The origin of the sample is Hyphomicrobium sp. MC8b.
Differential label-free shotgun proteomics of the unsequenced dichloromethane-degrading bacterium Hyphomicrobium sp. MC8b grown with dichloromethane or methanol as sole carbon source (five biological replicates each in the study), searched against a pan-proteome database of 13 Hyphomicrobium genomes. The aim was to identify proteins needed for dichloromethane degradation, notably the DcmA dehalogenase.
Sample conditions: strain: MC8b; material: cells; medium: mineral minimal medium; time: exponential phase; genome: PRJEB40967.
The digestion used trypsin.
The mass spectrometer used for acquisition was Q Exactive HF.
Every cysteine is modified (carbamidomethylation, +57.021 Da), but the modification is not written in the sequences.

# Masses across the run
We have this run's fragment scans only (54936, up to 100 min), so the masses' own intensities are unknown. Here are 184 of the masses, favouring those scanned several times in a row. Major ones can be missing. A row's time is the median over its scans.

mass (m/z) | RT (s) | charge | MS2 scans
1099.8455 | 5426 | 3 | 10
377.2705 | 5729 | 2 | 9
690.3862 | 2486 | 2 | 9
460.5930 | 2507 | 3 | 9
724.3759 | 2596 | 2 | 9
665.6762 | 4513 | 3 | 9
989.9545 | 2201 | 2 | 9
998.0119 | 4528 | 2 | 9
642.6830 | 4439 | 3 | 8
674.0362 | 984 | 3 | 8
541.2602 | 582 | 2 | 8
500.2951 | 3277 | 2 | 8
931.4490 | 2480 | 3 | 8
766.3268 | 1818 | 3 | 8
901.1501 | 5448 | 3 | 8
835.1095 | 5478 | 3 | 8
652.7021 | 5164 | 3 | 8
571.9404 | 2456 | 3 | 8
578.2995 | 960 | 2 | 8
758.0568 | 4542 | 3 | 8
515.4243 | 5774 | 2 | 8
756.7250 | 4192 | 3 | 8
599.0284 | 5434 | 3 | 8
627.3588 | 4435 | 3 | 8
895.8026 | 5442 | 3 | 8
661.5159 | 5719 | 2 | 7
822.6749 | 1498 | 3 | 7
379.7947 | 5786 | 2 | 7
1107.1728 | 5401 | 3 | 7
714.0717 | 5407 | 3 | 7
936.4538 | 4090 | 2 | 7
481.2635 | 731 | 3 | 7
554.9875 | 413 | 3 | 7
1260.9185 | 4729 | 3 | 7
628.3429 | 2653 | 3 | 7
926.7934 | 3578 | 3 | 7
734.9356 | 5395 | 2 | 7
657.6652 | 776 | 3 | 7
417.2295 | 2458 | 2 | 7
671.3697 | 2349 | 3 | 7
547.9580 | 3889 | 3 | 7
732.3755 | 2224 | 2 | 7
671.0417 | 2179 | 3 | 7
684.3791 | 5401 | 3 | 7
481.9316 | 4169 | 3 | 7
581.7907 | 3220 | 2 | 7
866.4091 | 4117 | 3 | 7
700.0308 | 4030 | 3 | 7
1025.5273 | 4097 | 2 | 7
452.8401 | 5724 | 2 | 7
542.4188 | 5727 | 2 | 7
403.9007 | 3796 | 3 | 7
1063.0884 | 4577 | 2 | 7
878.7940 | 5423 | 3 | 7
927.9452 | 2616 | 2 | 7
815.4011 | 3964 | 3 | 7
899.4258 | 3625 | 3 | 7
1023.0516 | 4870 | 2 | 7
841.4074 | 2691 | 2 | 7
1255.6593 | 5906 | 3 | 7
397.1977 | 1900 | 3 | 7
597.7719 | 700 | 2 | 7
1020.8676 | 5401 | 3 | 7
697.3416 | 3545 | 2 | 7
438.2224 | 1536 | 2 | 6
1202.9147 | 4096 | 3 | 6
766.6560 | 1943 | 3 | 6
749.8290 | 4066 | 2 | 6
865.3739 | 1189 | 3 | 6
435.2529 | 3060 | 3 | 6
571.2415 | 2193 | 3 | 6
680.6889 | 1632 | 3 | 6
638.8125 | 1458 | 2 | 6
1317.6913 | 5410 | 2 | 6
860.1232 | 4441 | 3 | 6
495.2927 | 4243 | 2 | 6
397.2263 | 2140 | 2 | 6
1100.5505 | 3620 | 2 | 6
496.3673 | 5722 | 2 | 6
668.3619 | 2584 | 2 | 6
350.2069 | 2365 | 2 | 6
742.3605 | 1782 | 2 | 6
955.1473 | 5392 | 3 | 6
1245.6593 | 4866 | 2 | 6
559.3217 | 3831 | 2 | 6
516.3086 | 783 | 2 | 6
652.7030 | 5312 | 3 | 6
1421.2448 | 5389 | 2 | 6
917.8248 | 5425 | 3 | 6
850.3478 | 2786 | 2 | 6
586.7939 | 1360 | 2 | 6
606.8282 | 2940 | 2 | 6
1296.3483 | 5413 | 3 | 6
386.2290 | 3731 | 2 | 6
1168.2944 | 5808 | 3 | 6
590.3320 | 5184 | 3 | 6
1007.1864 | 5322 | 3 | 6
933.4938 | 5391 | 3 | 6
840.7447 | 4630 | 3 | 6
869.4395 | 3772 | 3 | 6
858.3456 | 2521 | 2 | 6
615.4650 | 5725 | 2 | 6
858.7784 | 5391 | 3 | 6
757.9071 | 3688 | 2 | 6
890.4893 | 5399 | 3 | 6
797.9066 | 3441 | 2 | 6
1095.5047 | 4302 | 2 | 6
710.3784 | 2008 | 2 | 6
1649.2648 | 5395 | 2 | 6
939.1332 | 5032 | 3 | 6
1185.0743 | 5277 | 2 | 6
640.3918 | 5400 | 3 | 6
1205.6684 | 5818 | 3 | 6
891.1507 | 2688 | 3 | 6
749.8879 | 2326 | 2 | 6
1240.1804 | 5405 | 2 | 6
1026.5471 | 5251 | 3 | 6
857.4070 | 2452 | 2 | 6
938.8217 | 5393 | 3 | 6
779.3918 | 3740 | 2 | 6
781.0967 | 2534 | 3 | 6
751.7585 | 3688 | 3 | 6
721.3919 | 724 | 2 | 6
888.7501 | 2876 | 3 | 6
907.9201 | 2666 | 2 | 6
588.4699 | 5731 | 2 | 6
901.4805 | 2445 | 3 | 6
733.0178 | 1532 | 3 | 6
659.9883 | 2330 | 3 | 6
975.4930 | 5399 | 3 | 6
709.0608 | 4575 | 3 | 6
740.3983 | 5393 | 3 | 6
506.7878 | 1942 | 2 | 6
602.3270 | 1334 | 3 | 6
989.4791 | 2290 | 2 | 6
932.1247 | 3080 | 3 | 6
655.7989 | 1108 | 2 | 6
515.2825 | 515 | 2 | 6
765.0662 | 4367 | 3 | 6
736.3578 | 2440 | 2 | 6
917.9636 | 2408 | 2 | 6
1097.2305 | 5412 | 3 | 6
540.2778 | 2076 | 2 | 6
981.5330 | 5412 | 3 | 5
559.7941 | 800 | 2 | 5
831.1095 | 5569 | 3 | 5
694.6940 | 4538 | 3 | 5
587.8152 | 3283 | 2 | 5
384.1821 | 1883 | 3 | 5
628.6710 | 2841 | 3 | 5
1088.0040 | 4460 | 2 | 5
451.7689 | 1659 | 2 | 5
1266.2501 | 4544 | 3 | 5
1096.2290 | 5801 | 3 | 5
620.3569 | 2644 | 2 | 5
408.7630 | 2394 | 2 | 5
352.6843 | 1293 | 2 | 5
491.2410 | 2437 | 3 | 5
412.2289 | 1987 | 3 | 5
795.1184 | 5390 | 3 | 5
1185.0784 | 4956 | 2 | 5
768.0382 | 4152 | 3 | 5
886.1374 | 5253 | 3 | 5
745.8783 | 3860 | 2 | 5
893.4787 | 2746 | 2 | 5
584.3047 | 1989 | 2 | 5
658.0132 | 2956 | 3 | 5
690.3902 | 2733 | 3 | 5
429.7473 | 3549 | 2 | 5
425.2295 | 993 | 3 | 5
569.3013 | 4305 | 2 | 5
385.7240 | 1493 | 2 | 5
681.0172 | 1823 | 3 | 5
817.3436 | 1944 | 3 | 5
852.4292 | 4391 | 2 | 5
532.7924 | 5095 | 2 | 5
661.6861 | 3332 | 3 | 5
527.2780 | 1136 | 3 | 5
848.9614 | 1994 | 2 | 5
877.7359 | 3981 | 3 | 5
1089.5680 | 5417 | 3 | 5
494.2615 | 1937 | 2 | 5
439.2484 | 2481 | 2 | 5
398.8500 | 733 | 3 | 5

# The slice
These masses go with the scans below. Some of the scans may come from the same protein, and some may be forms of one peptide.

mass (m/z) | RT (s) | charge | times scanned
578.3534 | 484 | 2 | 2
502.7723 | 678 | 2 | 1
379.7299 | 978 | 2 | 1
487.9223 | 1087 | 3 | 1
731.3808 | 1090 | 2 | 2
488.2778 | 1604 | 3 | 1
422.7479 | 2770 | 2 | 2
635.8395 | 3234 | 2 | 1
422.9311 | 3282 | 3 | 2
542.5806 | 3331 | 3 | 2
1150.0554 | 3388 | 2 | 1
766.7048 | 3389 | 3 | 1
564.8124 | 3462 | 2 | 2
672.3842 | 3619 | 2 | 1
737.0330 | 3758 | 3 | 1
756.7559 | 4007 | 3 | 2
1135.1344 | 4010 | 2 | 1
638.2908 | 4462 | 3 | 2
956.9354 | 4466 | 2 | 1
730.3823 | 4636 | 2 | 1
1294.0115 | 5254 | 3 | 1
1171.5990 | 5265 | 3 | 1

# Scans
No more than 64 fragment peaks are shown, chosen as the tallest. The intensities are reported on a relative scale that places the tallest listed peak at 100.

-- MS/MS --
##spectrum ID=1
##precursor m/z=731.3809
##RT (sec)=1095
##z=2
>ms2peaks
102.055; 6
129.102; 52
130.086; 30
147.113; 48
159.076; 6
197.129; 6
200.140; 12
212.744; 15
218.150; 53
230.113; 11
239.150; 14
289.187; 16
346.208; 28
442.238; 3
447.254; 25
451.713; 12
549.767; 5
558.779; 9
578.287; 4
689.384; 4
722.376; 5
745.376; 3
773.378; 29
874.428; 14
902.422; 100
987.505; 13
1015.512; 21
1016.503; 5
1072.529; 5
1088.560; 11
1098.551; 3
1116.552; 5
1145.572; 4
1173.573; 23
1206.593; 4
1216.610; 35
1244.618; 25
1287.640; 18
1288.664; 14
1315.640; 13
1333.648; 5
Peak identities: 147.113 = y1 +K | 218.150 = y2 +A | 289.187 = y3 +A | 346.208 = y4 +G | 447.254 = y5 +T | 689.384 = y7 +EI | 1206.593 = y12 | 442.238 = b4 | 773.378 = b7 +TTE | 902.422 = b8 +E | 451.713 = b8++ | 1015.512 = b9 +I | 1116.552 = b10 +T | 558.779 = b10++ | 1173.573 = b11 +G | 1244.618 = b12 +A | 1315.640 = b13 +A | 129.102 = y1-H2O | 130.086 = y1-NH3 | 200.140 = y2-H2O | 239.150 = b2-NH3 | 1098.551 = b10-H2O | 578.287 = b11-H2O++ | 874.428 = a8 | 987.505 = a9 | 1088.560 = a10 | 1145.572 = a11 | 1216.610 = a12 | 722.376 = precursor-H2O++ | 159.076 = internal-TG | 230.113 = internal-TGA | 102.055 = imm. E
Candidate: VRGETTEEITGAAK
Confidence: 99%
Alternatives: -
Protein: Anthranilate phosphoribosyltransferase (trpD, A0A1I7NWD1, Hyphomicrobium facile)

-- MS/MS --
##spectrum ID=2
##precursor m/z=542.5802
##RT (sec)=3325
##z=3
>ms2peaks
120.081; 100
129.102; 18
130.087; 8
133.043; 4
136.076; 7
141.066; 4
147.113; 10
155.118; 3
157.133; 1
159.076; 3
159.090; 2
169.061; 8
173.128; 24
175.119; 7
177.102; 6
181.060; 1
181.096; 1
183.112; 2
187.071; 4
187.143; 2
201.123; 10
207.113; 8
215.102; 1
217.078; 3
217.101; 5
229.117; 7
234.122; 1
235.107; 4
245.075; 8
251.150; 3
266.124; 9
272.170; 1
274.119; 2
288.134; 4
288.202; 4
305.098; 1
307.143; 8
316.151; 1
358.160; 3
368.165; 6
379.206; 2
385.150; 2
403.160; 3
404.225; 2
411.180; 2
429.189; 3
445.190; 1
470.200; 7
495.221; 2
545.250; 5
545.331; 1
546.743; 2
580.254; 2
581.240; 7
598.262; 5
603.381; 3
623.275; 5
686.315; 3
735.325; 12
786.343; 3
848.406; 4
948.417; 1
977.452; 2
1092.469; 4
Peak identities: 147.113 = y1 +K | 307.143 = y2 +C | 470.200 = y3 +Y | 598.262 = y4 +Q | 735.325 = y5 +H | 368.165 = y5++ | 848.406 = y6 +I | 977.452 = y7 +E | 1092.469 = y8 +D | 546.743 = y8++ | 187.071 = b2 +EG | 129.102 = y1-H2O | 130.087 = y1-NH3 | 580.254 = y4-H2O | 581.240 = y4-NH3 | 169.061 = b2-H2O | 403.160 = b4-H2O | 159.076 = a2 | 173.128 = internal-SL-CO | 183.112 = internal-SL-H2O | 201.123 = internal-SL | 207.113 = internal-FS-CO | 229.117 = internal-LD | 235.107 = internal-FS | 245.075 = internal-DE | 251.150 = internal-IH | 266.124 = internal-HQ | 316.151 = internal-SLD | 358.160 = internal-LDE | 379.206 = internal-IHQ | 429.189 = internal-HQY | 445.190 = internal-SLDE | 495.221 = internal-DEIH | 120.081 = imm. F | 133.043 = imm. C(cam) | 136.076 = imm. Y
Candidate: EGFSLDEIHQYCK
Confidence: 99%
Alternatives: -
Protein: Carbamoyl phosphate synthase large chain (carB, A0A1I7NWK3, Hyphomicrobium facile)

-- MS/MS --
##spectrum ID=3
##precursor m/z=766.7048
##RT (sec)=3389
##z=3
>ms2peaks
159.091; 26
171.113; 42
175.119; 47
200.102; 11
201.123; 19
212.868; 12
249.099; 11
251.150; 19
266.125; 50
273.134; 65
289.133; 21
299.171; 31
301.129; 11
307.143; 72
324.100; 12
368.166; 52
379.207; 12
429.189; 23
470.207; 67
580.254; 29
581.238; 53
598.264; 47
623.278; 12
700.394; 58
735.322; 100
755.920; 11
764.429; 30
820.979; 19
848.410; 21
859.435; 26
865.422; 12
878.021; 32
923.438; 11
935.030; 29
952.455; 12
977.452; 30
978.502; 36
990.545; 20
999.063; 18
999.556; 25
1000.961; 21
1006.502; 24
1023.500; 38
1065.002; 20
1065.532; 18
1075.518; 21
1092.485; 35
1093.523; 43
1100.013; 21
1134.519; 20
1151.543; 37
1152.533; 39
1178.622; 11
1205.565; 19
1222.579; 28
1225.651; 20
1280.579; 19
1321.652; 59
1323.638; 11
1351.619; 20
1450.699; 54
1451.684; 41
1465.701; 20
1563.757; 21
Relative to scan 2, the neutral mass is about 672.37 Da heavier. Shared peaks include that scan's y2, y3, y4, y5, y5++, y6, y7 and y8. Shifted by that mass: that scan's b2 to 859.435 (b8 here).
Peak identities: 307.143 = y2 +CK | 470.207 = y3 +Y | 598.264 = y4 +Q | 735.322 = y5 +H | 368.166 = y5++ | 848.410 = y6 +I | 977.452 = y7 +E | 1092.485 = y8 +D | 1205.565 = y9 +L | 1100.013 = y18++ | 171.113 = b2 +VA | 299.171 = b3 +Q | 859.435 = b8 | 1006.502 = b9 +F | 1093.523 = b10 +S | 1321.652 = b12 +LD | 1450.699 = b13 +E | 1563.757 = b14 +I | 289.133 = y2-H2O | 580.254 = y4-H2O | 581.238 = y4-NH3 | 1075.518 = b10-H2O | 200.102 = internal-AQ | 201.123 = internal-SL | 251.150 = internal-IH | 266.125 = internal-HQ | 324.100 = internal-YC | 379.207 = internal-IHQ | 429.189 = internal-HQY
Candidate: VAQAFREGFSLDEIHQYCK
Confidence: 99%
Alternatives: -
Protein: Carbamoyl phosphate synthase large chain (carB, A0A1I7NWK3, Hyphomicrobium facile)

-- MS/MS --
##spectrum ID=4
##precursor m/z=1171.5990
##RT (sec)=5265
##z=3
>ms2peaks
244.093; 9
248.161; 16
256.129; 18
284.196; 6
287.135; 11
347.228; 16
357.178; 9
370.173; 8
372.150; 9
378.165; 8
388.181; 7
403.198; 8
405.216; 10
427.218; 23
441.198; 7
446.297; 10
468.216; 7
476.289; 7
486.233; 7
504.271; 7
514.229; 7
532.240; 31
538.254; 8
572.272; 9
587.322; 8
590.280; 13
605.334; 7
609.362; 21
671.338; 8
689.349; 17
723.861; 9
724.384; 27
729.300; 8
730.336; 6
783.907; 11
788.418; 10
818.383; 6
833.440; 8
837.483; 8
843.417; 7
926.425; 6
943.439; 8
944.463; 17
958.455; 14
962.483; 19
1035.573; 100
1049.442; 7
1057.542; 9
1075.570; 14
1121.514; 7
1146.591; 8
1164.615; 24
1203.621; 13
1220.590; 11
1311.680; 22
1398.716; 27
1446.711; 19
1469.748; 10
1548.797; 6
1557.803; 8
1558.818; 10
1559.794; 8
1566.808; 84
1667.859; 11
Peak identities: 248.161 = y2 +TK | 347.228 = y3 +V | 446.297 = y4 +V | 609.362 = y5 +Y | 724.384 = y6 +D | 1035.573 = y9 +PTI | 1164.615 = y10 +E | 1311.680 = y11 +F | 1398.716 = y12 +S | 1469.748 = y13 +A | 1566.808 = y14 +P | 783.907 = y14++ | 1667.859 = y15 +T | 284.196 = b3 +LAV | 605.334 = b6 +GYT | 833.440 = b8 +LD | 962.483 = b9 +E | 1075.570 = b10 +I | 1203.621 = b11 +Q | 1446.711 = b13 +NE | 1559.794 = b14 +I | 1548.797 = y14-H2O | 587.322 = b6-H2O | 944.463 = b9-H2O | 244.093 = internal-NE | 256.129 = internal-PAS | 287.135 = internal-TGGA | 357.178 = internal-NEI | 372.150 = internal-QNE | 378.165 = internal-DYV | 403.198 = internal-PASF | 427.218 = internal-PTID | 532.240 = internal-PASFE | 590.280 = internal-PTIDY | 689.349 = internal-PTIDYV
Candidate: LAVGYTLDEIQNEITGGATPASFEPTIDYVVTK
Confidence: 99%
Alternatives: -
Protein: Carbamoyl phosphate synthase large chain (carB, A0A1I7NWK3, Hyphomicrobium facile)

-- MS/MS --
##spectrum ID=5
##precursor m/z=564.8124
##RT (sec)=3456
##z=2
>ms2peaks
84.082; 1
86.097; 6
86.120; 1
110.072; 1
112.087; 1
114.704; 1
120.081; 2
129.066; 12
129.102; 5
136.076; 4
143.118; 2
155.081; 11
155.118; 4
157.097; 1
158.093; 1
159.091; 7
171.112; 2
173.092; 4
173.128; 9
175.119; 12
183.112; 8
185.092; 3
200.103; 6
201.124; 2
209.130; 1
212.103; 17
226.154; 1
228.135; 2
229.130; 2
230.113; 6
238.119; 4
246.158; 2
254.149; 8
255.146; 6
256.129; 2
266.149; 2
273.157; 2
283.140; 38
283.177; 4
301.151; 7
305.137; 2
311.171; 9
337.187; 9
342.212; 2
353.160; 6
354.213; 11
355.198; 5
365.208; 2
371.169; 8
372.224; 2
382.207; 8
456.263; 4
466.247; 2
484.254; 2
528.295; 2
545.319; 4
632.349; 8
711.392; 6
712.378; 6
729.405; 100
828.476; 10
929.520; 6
Peak identities: 175.119 = y1 +R | 246.158 = y2 +A | 545.319 = y4 +WL | 632.349 = y5 +S | 729.405 = y6 +P | 365.208 = y6++ | 828.476 = y7 +V | 929.520 = y8 +T | 129.066 = b2 +AG | 200.103 = b3 +A | 301.151 = b4 +T | 158.093 = y1-NH3 | 229.130 = y2-NH3 | 342.212 = y3-NH3 | 528.295 = y4-NH3 | 711.392 = y6-H2O | 712.378 = y6-NH3 | 456.263 = y8-H2O++ | 283.140 = b4-H2O | 382.207 = b5-H2O | 273.157 = a4 | 155.081 = internal-AT-H2O | 157.097 = internal-PS-CO | 173.092 = internal-AT | 173.128 = internal-TV-CO | 183.112 = internal-TV-H2O | 185.092 = internal-PS | 201.124 = internal-TV | 212.103 = internal-GAT-H2O | 230.113 = internal-GAT | 353.160 = internal-PSW-H2O | 371.169 = internal-PSW | 484.254 = internal-PSWL | 86.097 = imm. L/I | 112.087 = imm. R-NH3 | 159.091 = imm. W
Candidate: AGATVPSWLAR
Confidence: 99%
Alternatives: -

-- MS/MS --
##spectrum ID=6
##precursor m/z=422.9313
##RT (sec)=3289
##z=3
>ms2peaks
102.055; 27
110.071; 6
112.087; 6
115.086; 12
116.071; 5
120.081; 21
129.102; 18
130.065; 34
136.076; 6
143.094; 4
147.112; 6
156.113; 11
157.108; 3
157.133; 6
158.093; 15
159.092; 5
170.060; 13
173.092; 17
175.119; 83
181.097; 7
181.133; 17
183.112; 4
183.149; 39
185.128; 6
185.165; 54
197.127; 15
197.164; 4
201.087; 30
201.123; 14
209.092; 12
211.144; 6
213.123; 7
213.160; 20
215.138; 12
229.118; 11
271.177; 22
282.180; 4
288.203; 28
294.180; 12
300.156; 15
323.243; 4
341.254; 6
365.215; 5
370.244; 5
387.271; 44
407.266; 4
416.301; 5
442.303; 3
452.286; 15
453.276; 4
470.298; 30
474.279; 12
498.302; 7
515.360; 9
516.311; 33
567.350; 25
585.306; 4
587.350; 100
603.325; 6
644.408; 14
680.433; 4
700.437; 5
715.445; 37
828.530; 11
Peak identities: 175.119 = y1 +R | 288.203 = y2 +L | 387.271 = y3 +V | 516.311 = y4 +E | 587.350 = y5 +A | 294.180 = y5++ | 700.437 = y6 +I | 341.254 = b3 +KLV | 470.298 = b4 +E | 567.350 = b5 +P | 680.433 = b6 +I | 157.108 = y1-H2O | 158.093 = y1-NH3 | 271.177 = y2-NH3 | 370.244 = y3-NH3 | 498.302 = y4-H2O | 323.243 = b3-H2O | 452.286 = b4-H2O | 442.303 = a4 | 157.133 = internal-IA-CO | 173.092 = internal-AE-CO | 183.149 = internal-PI-CO | 185.128 = internal-IA | 185.165 = internal-LV-CO | 201.087 = internal-AE | 201.123 = internal-VE-CO | 211.144 = internal-PI | 213.160 = internal-LV | 229.118 = internal-VE | 282.180 = internal-PIA | 300.156 = internal-AEV | 102.055 = imm. E | 112.087 = imm. R-NH3
Candidate: KLVEPIAEVLR
Confidence: 99%
Alternatives: -
Protein: Anthranilate phosphoribosyltransferase (trpD, A0A1I7NWD1, Hyphomicrobium facile)

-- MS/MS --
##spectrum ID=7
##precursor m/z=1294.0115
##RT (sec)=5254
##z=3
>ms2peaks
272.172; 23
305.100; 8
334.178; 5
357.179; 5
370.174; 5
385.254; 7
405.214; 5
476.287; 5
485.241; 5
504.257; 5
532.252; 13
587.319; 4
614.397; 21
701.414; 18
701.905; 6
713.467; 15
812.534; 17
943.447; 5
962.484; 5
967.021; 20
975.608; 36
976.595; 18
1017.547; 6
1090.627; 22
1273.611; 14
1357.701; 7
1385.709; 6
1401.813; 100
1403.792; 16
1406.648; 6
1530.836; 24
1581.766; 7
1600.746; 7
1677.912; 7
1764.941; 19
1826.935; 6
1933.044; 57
Peak identities: 272.172 = y2 +PR | 385.254 = y3 +I | 614.397 = y5 +TK | 713.467 = y6 +V | 812.534 = y7 +V | 975.608 = y8 +Y | 1090.627 = y9 +D | 1401.813 = y12 +PTI | 701.414 = y12++ | 1530.836 = y13 +E | 1677.912 = y14 +F | 1764.941 = y15 +S | 1933.044 = y17 +PA | 967.021 = y17++ | 1017.547 = y18++ +T | 962.484 = b9 | 587.319 = b6-H2O | 357.179 = internal-NEI
Candidate: LAVGYTLDEIQNEITGGATPASFEPTIDYVVTKIPR with an M+1 precursor
Confidence: 85%
Alternatives: anything else (15%)
Protein: Carbamoyl phosphate synthase large chain (carB, A0A1I7NWK3, Hyphomicrobium facile)

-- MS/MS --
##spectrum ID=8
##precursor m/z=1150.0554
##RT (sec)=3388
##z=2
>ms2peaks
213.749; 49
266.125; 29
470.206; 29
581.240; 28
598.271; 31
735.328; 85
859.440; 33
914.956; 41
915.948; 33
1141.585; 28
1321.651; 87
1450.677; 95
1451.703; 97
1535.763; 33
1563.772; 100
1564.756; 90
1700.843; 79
Peak identities: 470.206 = y3 +YCK | 598.271 = y4 +Q | 735.328 = y5 +H | 859.440 = b8 | 1321.651 = b12 | 1450.677 = b13 +E | 1563.772 = b14 +I | 1700.843 = b15 +H | 914.956 = b16++ +Q | 581.240 = y4-NH3 | 266.125 = internal-HQ
Candidate: VAQAFREGFSLDEIHQYCK with an M+1 precursor
Confidence: 90%
Alternatives: -
Protein: Carbamoyl phosphate synthase large chain (carB, A0A1I7NWK3, Hyphomicrobium facile)

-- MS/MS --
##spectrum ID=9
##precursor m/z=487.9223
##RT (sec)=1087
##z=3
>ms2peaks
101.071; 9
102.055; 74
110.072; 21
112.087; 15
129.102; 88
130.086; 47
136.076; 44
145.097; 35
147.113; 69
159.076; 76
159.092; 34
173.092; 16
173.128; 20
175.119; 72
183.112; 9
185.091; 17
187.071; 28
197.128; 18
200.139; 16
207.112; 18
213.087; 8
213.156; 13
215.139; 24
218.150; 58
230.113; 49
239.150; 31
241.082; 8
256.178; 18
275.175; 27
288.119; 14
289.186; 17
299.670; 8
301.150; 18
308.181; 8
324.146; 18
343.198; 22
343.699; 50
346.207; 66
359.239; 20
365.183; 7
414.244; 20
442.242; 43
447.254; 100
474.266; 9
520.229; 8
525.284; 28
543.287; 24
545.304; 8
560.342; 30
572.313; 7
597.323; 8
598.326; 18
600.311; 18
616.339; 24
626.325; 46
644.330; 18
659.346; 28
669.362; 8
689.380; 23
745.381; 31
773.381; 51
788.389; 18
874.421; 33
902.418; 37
Same neutral mass as scan 1, at another charge and at about the same time. Shared peaks include that scan's b7, b8, y1, y2, y3, y4, y5 and y7.
Peak identities: 147.113 = y1 +K | 218.150 = y2 +A | 289.186 = y3 +A | 145.097 = y3++ | 346.207 = y4 +G | 447.254 = y5 +T | 560.342 = y6 +I | 689.380 = y7 +E | 256.178 = b2 +VR | 442.242 = b4 +GE | 543.287 = b5 +T | 644.330 = b6 +T | 773.381 = b7 +E | 902.418 = b8 +E | 129.102 = y1-H2O | 130.086 = y1-NH3 | 200.139 = y2-H2O | 239.150 = b2-NH3 | 525.284 = b5-H2O | 626.325 = b6-H2O | 414.244 = a4 | 616.339 = a6 | 745.381 = a7 | 874.421 = a8 | 159.076 = internal-TG | 187.071 = internal-GE | 197.128 = internal-IT-H2O | 215.139 = internal-IT | 230.113 = internal-TGA | 288.119 = internal-GET | 301.150 = internal-TGAA | 343.198 = internal-ITGA | 102.055 = imm. E | 112.087 = imm. R-NH3
Candidate: VRGETTEEITGAAK
Confidence: 99%
Alternatives: -
Protein: Anthranilate phosphoribosyltransferase (trpD, A0A1I7NWD1, Hyphomicrobium facile)

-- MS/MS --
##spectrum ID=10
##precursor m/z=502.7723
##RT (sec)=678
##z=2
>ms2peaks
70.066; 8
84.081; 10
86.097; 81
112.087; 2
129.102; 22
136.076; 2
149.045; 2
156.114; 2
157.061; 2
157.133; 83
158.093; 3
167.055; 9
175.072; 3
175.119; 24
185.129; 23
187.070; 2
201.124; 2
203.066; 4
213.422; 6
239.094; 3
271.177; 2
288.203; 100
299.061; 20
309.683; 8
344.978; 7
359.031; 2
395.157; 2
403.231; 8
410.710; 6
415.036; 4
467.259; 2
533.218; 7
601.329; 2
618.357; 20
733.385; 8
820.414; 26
Peak identities: 175.119 = y1 +R | 288.203 = y2 +I | 403.231 = y3 +D | 618.357 = y5 +SK | 309.683 = y5++ | 733.385 = y6 +D | 820.414 = y7 +S | 410.710 = y7++ | 467.259 = y8++ +L | 185.129 = b2 +AL | 158.093 = y1-NH3 | 271.177 = y2-NH3 | 601.329 = y5-NH3 | 157.133 = a2 | 175.072 = internal-SD-CO | 201.124 = internal-LS | 203.066 = internal-SD | 84.081 = imm. K-NH3 | 86.097 = imm. L/I | 112.087 = imm. R-NH3
Candidate: ALSDSKDIR
Confidence: 99%
Alternatives: -
Protein: Carbamoyl phosphate synthase large chain (carB, A0A1I7NWK3, Hyphomicrobium facile)

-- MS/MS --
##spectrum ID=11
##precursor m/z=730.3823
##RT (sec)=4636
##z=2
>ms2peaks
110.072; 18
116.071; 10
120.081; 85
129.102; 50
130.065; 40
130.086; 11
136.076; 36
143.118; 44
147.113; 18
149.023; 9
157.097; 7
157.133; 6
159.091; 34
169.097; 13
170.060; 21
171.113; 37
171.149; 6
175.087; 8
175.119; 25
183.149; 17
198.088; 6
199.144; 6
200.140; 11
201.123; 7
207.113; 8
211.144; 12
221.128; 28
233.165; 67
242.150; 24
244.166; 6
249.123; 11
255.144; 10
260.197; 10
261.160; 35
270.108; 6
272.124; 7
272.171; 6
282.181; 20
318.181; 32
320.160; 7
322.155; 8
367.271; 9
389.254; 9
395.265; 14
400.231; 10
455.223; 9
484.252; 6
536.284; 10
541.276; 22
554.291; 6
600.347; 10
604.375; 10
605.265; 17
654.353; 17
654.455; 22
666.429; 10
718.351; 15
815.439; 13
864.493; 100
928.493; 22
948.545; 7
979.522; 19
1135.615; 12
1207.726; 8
Peak identities: 175.119 = y1 +R | 322.155 = y2 +M(ox) | 605.265 = y5 +GPE | 718.351 = y6 +L | 928.493 = y8 +PI | 261.160 = b2 +FL | 318.181 = b3 +G | 484.252 = y4-CH4SO | 654.353 = y6-CH4SO | 864.493 = y8-CH4SO | 979.522 = y9-CH4SO | 1135.615 = y11-CH4SO | 233.165 = a2 | 272.124 = internal-GVD | 120.081 = imm. F
Candidate: FLGVDPILGPEM(ox)R
Confidence: 99%
Alternatives: -
Protein: Carbamoyl phosphate synthase large chain (carB, A0A1I7NWK3, Hyphomicrobium facile)

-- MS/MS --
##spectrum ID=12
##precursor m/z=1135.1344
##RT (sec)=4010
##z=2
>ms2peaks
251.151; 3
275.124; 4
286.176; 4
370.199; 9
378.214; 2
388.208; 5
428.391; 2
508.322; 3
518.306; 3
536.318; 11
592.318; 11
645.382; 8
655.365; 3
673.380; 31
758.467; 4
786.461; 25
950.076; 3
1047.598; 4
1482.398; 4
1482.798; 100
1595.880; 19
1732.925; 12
Peak identities: 1482.798 = y14 | 1732.925 = y16 +HI | 286.176 = b3 +TAL | 536.318 = b5 +LH | 673.380 = b6 +H | 786.461 = b7 +I | 1595.880 = b14 | 518.306 = b5-H2O | 655.365 = b6-H2O | 508.322 = a5 | 645.382 = a6 | 758.467 = a7 | 251.151 = internal-LH | 275.124 = internal-HH | 388.208 = internal-LHH
Candidate: TALLHHIPYYTTLAGAVAVTR with an M+1 precursor
Confidence: 90%
Alternatives: -
Protein: Carbamoyl phosphate synthase large chain (carB, A0A1I7NWK3, Hyphomicrobium facile)

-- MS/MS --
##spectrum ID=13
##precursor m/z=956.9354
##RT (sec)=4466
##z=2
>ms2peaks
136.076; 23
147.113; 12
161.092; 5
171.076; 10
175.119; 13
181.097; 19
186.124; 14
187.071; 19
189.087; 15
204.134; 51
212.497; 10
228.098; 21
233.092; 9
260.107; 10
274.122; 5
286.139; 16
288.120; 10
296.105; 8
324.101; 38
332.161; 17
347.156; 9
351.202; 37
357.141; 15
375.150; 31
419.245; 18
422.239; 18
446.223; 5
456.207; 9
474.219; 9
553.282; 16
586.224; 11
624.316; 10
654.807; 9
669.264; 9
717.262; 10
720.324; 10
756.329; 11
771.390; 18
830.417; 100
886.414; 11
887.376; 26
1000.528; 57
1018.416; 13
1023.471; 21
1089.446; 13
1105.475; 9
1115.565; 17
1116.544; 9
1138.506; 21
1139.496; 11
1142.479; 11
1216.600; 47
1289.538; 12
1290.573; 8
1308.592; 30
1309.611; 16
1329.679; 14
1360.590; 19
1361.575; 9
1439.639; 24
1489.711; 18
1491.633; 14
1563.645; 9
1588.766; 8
Peak identities: 147.113 = y1 +K | 204.134 = y2 +G | 351.202 = y3 +F | 422.239 = y4 +A | 553.282 = y5 +M | 624.316 = y6 +A | 771.390 = y7 +F | 886.414 = y8 +D | 1023.471 = y9 +H | 1138.506 = y10 +D | 1308.592 = y12 +GI | 654.807 = y12++ | 1439.639 = y13 +M | 720.324 = y13++ | 189.087 = b2 +ST | 375.150 = b4 +GE | 474.219 = b5 +V | 1142.479 = b11 | 1289.538 = b12 +F | 1360.590 = b13 +A | 1491.633 = b14 +M | 186.124 = y2-H2O | 171.076 = b2-H2O | 228.098 = b3-H2O | 357.141 = b4-H2O | 456.207 = b5-H2O | 161.092 = a2 | 347.156 = a4 | 446.223 = a5 | 187.071 = internal-GE | 274.122 = internal-AMA | 286.139 = internal-GEV | 288.120 = internal-TGE
Candidate: STGEVMGIDHDFAMAFGK
Confidence: 99%
Alternatives: -
Protein: Carbamoyl phosphate synthase large chain (carB, A0A1I7NWK3, Hyphomicrobium facile)
Apparently also in the isolation window: YCVCITDGIPAQDMIR, 2+, precursor 956.44. Ions: 175.119 = y1 | 324.101 = b2 | 419.245 = y3 | 830.417 = y7 | 1000.528 = y9 | 1216.600 = y11 | 1329.679 = y12 | 1489.711 = y13

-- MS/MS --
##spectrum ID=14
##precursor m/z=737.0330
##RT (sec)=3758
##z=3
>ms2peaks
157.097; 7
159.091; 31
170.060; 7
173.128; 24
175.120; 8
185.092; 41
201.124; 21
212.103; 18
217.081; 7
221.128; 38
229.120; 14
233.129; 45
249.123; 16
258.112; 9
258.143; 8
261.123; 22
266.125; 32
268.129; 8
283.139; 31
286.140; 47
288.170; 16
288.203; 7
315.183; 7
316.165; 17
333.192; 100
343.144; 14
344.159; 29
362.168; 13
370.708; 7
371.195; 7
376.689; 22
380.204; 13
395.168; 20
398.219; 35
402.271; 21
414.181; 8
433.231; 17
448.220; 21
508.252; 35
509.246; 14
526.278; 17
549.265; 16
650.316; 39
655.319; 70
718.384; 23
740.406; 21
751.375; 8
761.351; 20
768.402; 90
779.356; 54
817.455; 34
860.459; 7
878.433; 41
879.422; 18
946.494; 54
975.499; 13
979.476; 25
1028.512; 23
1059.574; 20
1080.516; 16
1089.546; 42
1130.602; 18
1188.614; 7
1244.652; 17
Peak identities: 333.192 = y2 +WK | 448.220 = y3 +D | 549.265 = y4 +T | 650.316 = y5 +T | 779.356 = y6 +E | 878.433 = y7 +V | 979.476 = y8 +T | 1080.516 = y9 +T | 398.219 = b3 +FLH | 526.278 = b4 +Q | 655.319 = b5 +E | 768.402 = b6 +L | 433.231 = b7++ +P | 1028.512 = b8 +Y | 315.183 = y2-H2O | 316.165 = y2-NH3 | 761.351 = y6-H2O | 380.204 = b3-H2O | 509.246 = b4-NH3 | 751.375 = b6-NH3 | 740.406 = a6 | 173.128 = internal-TV-CO | 201.124 = internal-TV | 217.081 = internal-TD | 229.120 = internal-VE | 233.129 = internal-PY-CO | 261.123 = internal-PY | 266.125 = internal-HQ | 344.159 = internal-PYT-H2O | 362.168 = internal-PYT | 371.195 = internal-QEL | 395.168 = internal-HQE | 508.252 = internal-LHQE | 159.091 = imm. W
Candidate: FLHQELPYTTTVETTDWK
Confidence: 99%
Alternatives: -
Protein: GTPase Era (era, A0A1I7N239, Hyphomicrobium facile)

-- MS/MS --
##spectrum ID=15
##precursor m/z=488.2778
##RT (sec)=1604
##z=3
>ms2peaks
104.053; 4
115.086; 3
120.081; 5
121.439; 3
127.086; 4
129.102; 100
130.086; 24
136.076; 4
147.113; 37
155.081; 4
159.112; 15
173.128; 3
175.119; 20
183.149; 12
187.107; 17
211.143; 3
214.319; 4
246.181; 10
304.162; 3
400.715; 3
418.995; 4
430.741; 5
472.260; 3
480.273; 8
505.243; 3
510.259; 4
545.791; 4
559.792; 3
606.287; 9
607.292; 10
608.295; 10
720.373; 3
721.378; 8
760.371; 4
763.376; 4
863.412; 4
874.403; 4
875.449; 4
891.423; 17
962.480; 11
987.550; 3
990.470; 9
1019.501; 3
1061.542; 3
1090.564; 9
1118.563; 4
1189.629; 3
Peak identities: none made
Candidate: not identified

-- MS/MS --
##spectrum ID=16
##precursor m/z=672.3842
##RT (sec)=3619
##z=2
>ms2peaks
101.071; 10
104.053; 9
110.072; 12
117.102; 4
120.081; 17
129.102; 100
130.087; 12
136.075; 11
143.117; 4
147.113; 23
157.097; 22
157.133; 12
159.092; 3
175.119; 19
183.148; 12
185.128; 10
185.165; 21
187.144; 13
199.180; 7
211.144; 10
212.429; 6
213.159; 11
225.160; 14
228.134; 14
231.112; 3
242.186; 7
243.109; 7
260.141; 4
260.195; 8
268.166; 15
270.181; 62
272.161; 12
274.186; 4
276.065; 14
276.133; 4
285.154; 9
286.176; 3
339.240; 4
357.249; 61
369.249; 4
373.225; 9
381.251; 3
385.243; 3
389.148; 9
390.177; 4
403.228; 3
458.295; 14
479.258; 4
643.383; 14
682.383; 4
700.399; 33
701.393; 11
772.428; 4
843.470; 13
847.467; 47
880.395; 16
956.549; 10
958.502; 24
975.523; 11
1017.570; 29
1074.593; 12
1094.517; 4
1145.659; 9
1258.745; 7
Peak identities: 147.113 = y1 +K | 260.195 = y2 +L | 357.249 = y3 +P | 458.295 = y4 +T | 643.383 = y6 +GQ | 700.399 = y7 +G | 847.467 = y8 +F | 975.523 = y9 +Q | 1074.593 = y10 +V | 157.097 = b2 +GV | 270.181 = b3 +I | 369.249 = b4 +V | 701.393 = b7 +QFG | 130.087 = y1-NH3 | 339.240 = y3-H2O | 682.383 = y7-H2O | 958.502 = y9-NH3 | 479.258 = y9-H2O++ | 129.102 = a2 | 242.186 = a3 | 183.148 = internal-PL-CO | 185.165 = internal-VI-CO | 211.144 = internal-PL | 213.159 = internal-VI | 228.134 = internal-VQ | 243.109 = internal-GGQ | 276.133 = internal-QF | 390.177 = internal-QFGG | 101.071 = imm. Q | 120.081 = imm. F
Candidate: GVIVQFGGQTPLK
Confidence: 90%
Alternatives: -
Protein: Carbamoyl phosphate synthase large chain (carB, A0A1I7NWK3, Hyphomicrobium facile)
Apparently also in the isolation window: CDIIAEGVVAAAR, 2+, precursor 672.85. Ions: 175.119 = y1 | 276.065 = b2 | 389.148 = b3 | 772.428 = y8 | 843.470 = y9 | 956.549 = y10

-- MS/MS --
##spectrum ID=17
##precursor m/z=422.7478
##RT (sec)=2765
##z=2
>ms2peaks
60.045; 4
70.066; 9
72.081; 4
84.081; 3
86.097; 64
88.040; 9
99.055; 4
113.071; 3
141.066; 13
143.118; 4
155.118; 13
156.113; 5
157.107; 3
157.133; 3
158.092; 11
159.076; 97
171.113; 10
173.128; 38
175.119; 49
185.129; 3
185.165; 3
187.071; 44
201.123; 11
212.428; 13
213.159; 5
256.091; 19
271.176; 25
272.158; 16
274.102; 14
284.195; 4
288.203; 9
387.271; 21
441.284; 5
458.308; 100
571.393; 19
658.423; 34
Peak identities: 175.119 = y1 +R | 288.203 = y2 +L | 387.271 = y3 +V | 458.308 = y4 +A | 571.393 = y5 +I | 658.423 = y6 +S | 187.071 = b2 +DA | 274.102 = b3 +S | 157.107 = y1-H2O | 158.092 = y1-NH3 | 271.176 = y2-NH3 | 441.284 = y4-NH3 | 256.091 = b3-H2O | 88.040 = a1 | 159.076 = a2 | 143.118 = internal-AV-CO | 157.133 = internal-IA-CO | 171.113 = internal-AV | 173.128 = internal-SI-CO | 185.129 = internal-IA | 185.165 = internal-VL-CO | 201.123 = internal-SI | 213.159 = internal-VL | 272.158 = internal-ASI | 284.195 = internal-IAV | 60.045 = imm. S | 72.081 = imm. V | 86.097 = imm. L/I
Candidate: DASIAVLR
Confidence: 99%
Alternatives: -
Protein: Carbamoyl phosphate synthase large chain (carB, A0A1I7NWK3, Hyphomicrobium facile)

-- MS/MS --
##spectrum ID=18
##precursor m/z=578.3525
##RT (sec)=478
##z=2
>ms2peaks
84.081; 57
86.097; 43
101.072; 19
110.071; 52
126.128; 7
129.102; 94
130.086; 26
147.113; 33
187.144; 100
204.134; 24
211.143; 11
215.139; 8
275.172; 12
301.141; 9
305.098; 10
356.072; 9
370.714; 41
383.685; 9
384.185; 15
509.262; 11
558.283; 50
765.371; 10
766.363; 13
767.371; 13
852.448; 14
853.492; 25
Peak identities: none made
Candidate: not identified

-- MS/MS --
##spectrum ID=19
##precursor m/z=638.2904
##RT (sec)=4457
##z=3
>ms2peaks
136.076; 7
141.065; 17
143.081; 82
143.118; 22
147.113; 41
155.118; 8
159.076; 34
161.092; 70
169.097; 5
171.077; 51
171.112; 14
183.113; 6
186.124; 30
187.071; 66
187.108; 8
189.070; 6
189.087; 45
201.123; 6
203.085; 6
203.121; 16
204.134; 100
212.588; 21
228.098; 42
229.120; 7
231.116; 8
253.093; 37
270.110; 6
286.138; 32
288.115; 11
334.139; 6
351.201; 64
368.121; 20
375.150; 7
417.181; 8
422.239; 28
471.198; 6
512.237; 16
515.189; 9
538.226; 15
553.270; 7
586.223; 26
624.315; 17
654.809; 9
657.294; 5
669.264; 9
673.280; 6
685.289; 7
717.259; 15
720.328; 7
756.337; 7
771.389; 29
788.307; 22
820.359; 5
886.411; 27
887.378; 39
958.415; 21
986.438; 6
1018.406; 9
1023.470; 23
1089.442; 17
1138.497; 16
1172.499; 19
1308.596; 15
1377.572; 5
Same neutral mass as scan 13, at another charge and at about the same time. The peaks in common include scan 13's y6, y7, y8, y9, y10, y12, y12++ and y13++.
Peak identities: 147.113 = y1 +K | 204.134 = y2 +G | 351.201 = y3 +F | 422.239 = y4 +A | 624.315 = y6 +AM | 771.389 = y7 +F | 886.411 = y8 +D | 1023.470 = y9 +H | 512.237 = y9++ | 1138.497 = y10 +D | 1308.596 = y12 +GI | 654.809 = y12++ | 720.328 = y13++ +M | 189.087 = b2 +ST | 375.150 = b4 +GE | 186.124 = y2-H2O | 187.108 = y2-NH3 | 171.077 = b2-H2O | 228.098 = b3-H2O | 161.092 = a2 | 141.065 = internal-TG-H2O | 143.118 = internal-GI-CO | 159.076 = internal-TG | 171.112 = internal-GI | 187.071 = internal-GE | 189.070 = internal-MG | 201.123 = internal-EV-CO | 203.085 = internal-AM | 203.121 = internal-VM-CO | 229.120 = internal-EV | 231.116 = internal-VM | 253.093 = internal-DH | 286.138 = internal-GEV | 334.139 = internal-DFA | 368.121 = internal-DHD | 417.181 = internal-GEVM | 471.198 = internal-HDFA | 515.189 = internal-DHDF
Candidate: STGEVMGIDHDFAMAFGK
Confidence: 99%
Alternatives: -
Protein: Carbamoyl phosphate synthase large chain (carB, A0A1I7NWK3, Hyphomicrobium facile)

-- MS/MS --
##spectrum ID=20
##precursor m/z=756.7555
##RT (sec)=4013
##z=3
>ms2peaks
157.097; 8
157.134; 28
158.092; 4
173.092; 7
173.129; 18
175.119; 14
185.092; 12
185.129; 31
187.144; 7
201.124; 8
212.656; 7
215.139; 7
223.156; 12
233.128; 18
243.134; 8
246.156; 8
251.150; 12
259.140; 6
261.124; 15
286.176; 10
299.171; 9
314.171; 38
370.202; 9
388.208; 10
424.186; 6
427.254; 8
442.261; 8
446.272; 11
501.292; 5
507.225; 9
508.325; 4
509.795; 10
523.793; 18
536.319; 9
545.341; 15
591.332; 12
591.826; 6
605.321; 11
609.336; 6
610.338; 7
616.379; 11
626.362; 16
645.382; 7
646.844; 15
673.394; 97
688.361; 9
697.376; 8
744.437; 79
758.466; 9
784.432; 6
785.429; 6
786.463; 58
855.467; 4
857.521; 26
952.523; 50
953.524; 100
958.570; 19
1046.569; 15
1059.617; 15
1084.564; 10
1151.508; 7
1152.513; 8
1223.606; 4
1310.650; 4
Peak identities: 175.119 = y1 +R | 446.272 = y4 +AVT | 545.341 = y5 +V | 616.379 = y6 +A | 673.394 = y7 +G | 744.437 = y8 +A | 857.521 = y9 +L | 958.570 = y10 +T | 1059.617 = y11 +T | 173.092 = b2 +TA | 286.176 = b3 +L | 536.319 = b5 +LH | 786.463 = b7 +HI | 442.261 = b8++ +P | 1046.569 = b9 +Y | 523.793 = b9++ | 605.321 = b10++ +Y | 158.092 = y1-NH3 | 259.140 = y2-NH3 | 646.844 = b11-H2O++ | 508.325 = a5 | 758.466 = a7 | 157.134 = internal-AL-CO | 173.129 = internal-VT-CO | 185.129 = internal-AL | 187.144 = internal-TL-CO | 201.124 = internal-VT | 215.139 = internal-TL | 223.156 = internal-LH-CO | 233.128 = internal-PY-CO | 251.150 = internal-LH | 261.124 = internal-PY | 299.171 = internal-AGAV | 388.208 = internal-LHH | 424.186 = internal-PYY | 501.292 = internal-LLHH
Candidate: TALLHHIPYYTTLAGAVAVTR
Confidence: 99%
Alternatives: -
Protein: Carbamoyl phosphate synthase large chain (carB, A0A1I7NWK3, Hyphomicrobium facile)

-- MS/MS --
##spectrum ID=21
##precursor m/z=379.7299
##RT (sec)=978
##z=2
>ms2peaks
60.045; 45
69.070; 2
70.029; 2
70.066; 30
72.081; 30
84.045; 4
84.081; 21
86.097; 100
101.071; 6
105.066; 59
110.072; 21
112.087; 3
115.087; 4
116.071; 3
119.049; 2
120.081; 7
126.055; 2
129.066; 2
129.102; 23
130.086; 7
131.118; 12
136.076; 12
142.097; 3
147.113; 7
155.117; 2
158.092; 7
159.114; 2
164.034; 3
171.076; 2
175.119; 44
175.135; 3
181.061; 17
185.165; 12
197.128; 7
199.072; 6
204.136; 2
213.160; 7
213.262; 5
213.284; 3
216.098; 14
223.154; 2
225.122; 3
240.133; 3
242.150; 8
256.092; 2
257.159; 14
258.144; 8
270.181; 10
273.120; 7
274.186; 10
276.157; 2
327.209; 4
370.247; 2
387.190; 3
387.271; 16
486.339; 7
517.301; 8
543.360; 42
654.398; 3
Peak identities: 175.119 = y1 +R | 274.186 = y2 +V | 387.271 = y3 +I | 486.339 = y4 +V | 543.360 = y5 +G | 216.098 = b2 +SQ | 273.120 = b3 +G | 158.092 = y1-NH3 | 257.159 = y2-NH3 | 370.247 = y3-NH3 | 654.398 = y6-NH3 | 199.072 = b2-NH3 | 256.092 = b3-NH3 | 60.045 = a1 | 185.165 = internal-VI-CO | 213.160 = internal-VI | 270.181 = internal-GVI | 72.081 = imm. V | 84.045 = imm. Q-NH3 | 86.097 = imm. L/I | 101.071 = imm. Q | 112.087 = imm. R-NH3
Candidate: SQGVIVR
Confidence: 98%
Alternatives: -

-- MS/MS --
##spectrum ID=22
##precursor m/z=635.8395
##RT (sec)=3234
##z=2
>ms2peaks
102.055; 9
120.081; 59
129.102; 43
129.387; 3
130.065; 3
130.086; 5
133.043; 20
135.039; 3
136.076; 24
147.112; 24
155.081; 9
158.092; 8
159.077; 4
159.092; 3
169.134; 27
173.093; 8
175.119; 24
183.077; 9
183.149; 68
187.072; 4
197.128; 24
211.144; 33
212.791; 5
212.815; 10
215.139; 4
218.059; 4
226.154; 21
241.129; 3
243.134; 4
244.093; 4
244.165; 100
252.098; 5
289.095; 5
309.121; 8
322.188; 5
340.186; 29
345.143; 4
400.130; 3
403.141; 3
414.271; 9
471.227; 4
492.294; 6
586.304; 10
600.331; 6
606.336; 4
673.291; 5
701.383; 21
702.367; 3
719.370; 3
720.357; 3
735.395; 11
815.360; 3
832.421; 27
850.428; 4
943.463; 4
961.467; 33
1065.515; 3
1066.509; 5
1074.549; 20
Peak identities: 147.112 = y1 +K | 244.165 = y2 +P | 414.271 = y4 +GL | 600.331 = y6 +GT(fo) | 701.383 = y7 +T | 832.421 = y8 +M | 961.467 = y9 +E | 1074.549 = y10 +L | 586.304 = y11++ +P | 197.128 = b2 +VP | 129.102 = y1-H2O | 130.086 = y1-NH3 | 226.154 = y2-H2O | 943.463 = y9-H2O | 169.134 = a2 | 244.093 = internal-GT(fo)G | 340.186 = internal-PLE | 471.227 = internal-PLEM | 102.055 = imm. E
Candidate: VPLEMTGT(fo)GLPK
Confidence: 85%
Alternatives: anything else (15%)
Protein: Tetratricopeptide repeat-containing protein (SAMN04488557_1079, A0A1I7N282, Hyphomicrobium facile)

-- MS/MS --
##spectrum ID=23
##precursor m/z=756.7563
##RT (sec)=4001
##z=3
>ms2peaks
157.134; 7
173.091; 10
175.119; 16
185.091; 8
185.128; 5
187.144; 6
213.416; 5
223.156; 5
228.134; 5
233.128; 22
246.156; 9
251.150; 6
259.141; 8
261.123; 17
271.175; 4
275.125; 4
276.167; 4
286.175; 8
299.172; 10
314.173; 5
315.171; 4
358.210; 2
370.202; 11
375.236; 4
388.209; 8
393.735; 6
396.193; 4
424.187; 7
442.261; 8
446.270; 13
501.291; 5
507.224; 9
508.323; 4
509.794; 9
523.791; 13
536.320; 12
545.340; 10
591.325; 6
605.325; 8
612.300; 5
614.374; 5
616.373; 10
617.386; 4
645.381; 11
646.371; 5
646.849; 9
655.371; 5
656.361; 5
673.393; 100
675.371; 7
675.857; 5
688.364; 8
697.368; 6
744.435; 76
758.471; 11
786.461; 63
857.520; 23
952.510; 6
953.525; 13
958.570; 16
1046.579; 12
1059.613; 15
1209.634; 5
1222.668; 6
The same precursor as scan 20 and at about the same time. Shared peaks include that scan's y4, y5, y6, y7, y8, y9, y10 and y11.
Peak identities: 175.119 = y1 +R | 276.167 = y2 +T | 375.236 = y3 +V | 446.270 = y4 +A | 545.340 = y5 +V | 616.373 = y6 +A | 673.393 = y7 +G | 744.435 = y8 +A | 857.520 = y9 +L | 958.570 = y10 +T | 1059.613 = y11 +T | 1222.668 = y12 +Y | 173.091 = b2 +TA | 286.175 = b3 +L | 536.320 = b5 +LH | 786.461 = b7 +HI | 393.735 = b7++ | 442.261 = b8++ +P | 1046.579 = b9 +Y | 523.791 = b9++ | 1209.634 = b10 +Y | 605.325 = b10++ | 259.141 = y2-NH3 | 358.210 = y3-NH3 | 656.361 = y7-NH3 | 655.371 = b6-H2O | 646.849 = b11-H2O++ | 697.368 = b12-H2O++ | 508.323 = a5 | 758.471 = a7 | 157.134 = internal-AL-CO | 185.128 = internal-AL | 223.156 = internal-LH-CO | 228.134 = internal-GAV | 233.128 = internal-PY-CO | 251.150 = internal-LH | 261.123 = internal-PY | 275.125 = internal-HH | 299.172 = internal-AGAV | 388.209 = internal-LHH | 424.187 = internal-PYY | 501.291 = internal-LLHH
Candidate: TALLHHIPYYTTLAGAVAVTR
Confidence: 99%
Alternatives: -
Protein: Carbamoyl phosphate synthase large chain (carB, A0A1I7NWK3, Hyphomicrobium facile)

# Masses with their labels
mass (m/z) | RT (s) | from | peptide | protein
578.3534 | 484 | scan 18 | unknown | -
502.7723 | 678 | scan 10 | ALSDSKDIR | carB
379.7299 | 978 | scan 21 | SQGVIVR | -
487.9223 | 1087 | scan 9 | VRGETTEEITGAAK | trpD
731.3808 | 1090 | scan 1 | VRGETTEEITGAAK | trpD
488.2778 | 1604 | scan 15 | unknown | -
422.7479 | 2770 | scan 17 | DASIAVLR | carB
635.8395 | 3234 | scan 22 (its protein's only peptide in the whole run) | VPLEMTGT(fo)GLPK | Tetratricopeptide repeat-containing protein (A0A1I7N282) (rests on one peptide)
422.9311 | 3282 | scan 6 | KLVEPIAEVLR | trpD
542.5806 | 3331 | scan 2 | EGFSLDEIHQYCK | carB
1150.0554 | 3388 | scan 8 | VAQAFREGFSLDEIHQYCK with an M+1 precursor | carB
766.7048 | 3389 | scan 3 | VAQAFREGFSLDEIHQYCK | carB
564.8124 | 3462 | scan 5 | AGATVPSWLAR | -
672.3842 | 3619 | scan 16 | GVIVQFGGQTPLK | carB
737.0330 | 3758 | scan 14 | FLHQELPYTTTVETTDWK | era
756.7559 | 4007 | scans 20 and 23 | TALLHHIPYYTTLAGAVAVTR | carB
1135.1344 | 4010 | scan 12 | TALLHHIPYYTTLAGAVAVTR with an M+1 precursor | carB
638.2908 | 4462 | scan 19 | STGEVMGIDHDFAMAFGK | carB
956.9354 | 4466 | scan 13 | STGEVMGIDHDFAMAFGK | carB
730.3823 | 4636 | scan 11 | FLGVDPILGPEM(ox)R | carB
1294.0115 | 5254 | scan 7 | LAVGYTLDEIQNEITGGATPASFEPTIDYVVTKIPR with an M+1 precursor | carB
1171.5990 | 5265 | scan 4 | LAVGYTLDEIQNEITGGATPASFEPTIDYVVTK | carB

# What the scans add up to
- Scans 1, 6 and 9: 2 peptides of Anthranilate phosphoribosyltransferase (trpD, A0A1I7NWD1, Hyphomicrobium facile). These scans cover residues 58-71 and 209-219 of its 349 residues.
- Scans 2, 3, 4, 7, 8, 10, 11, 12, 13, 16, 17, 19, 20 and 23: 10 peptides of Carbamoyl phosphate synthase large chain (carB, A0A1I7NWK3, Hyphomicrobium facile). These scans cover residues 266-273, 326-361, 441-459, 647-659, 918-948, 1040-1048 and 1050-1070 of its 1091 residues.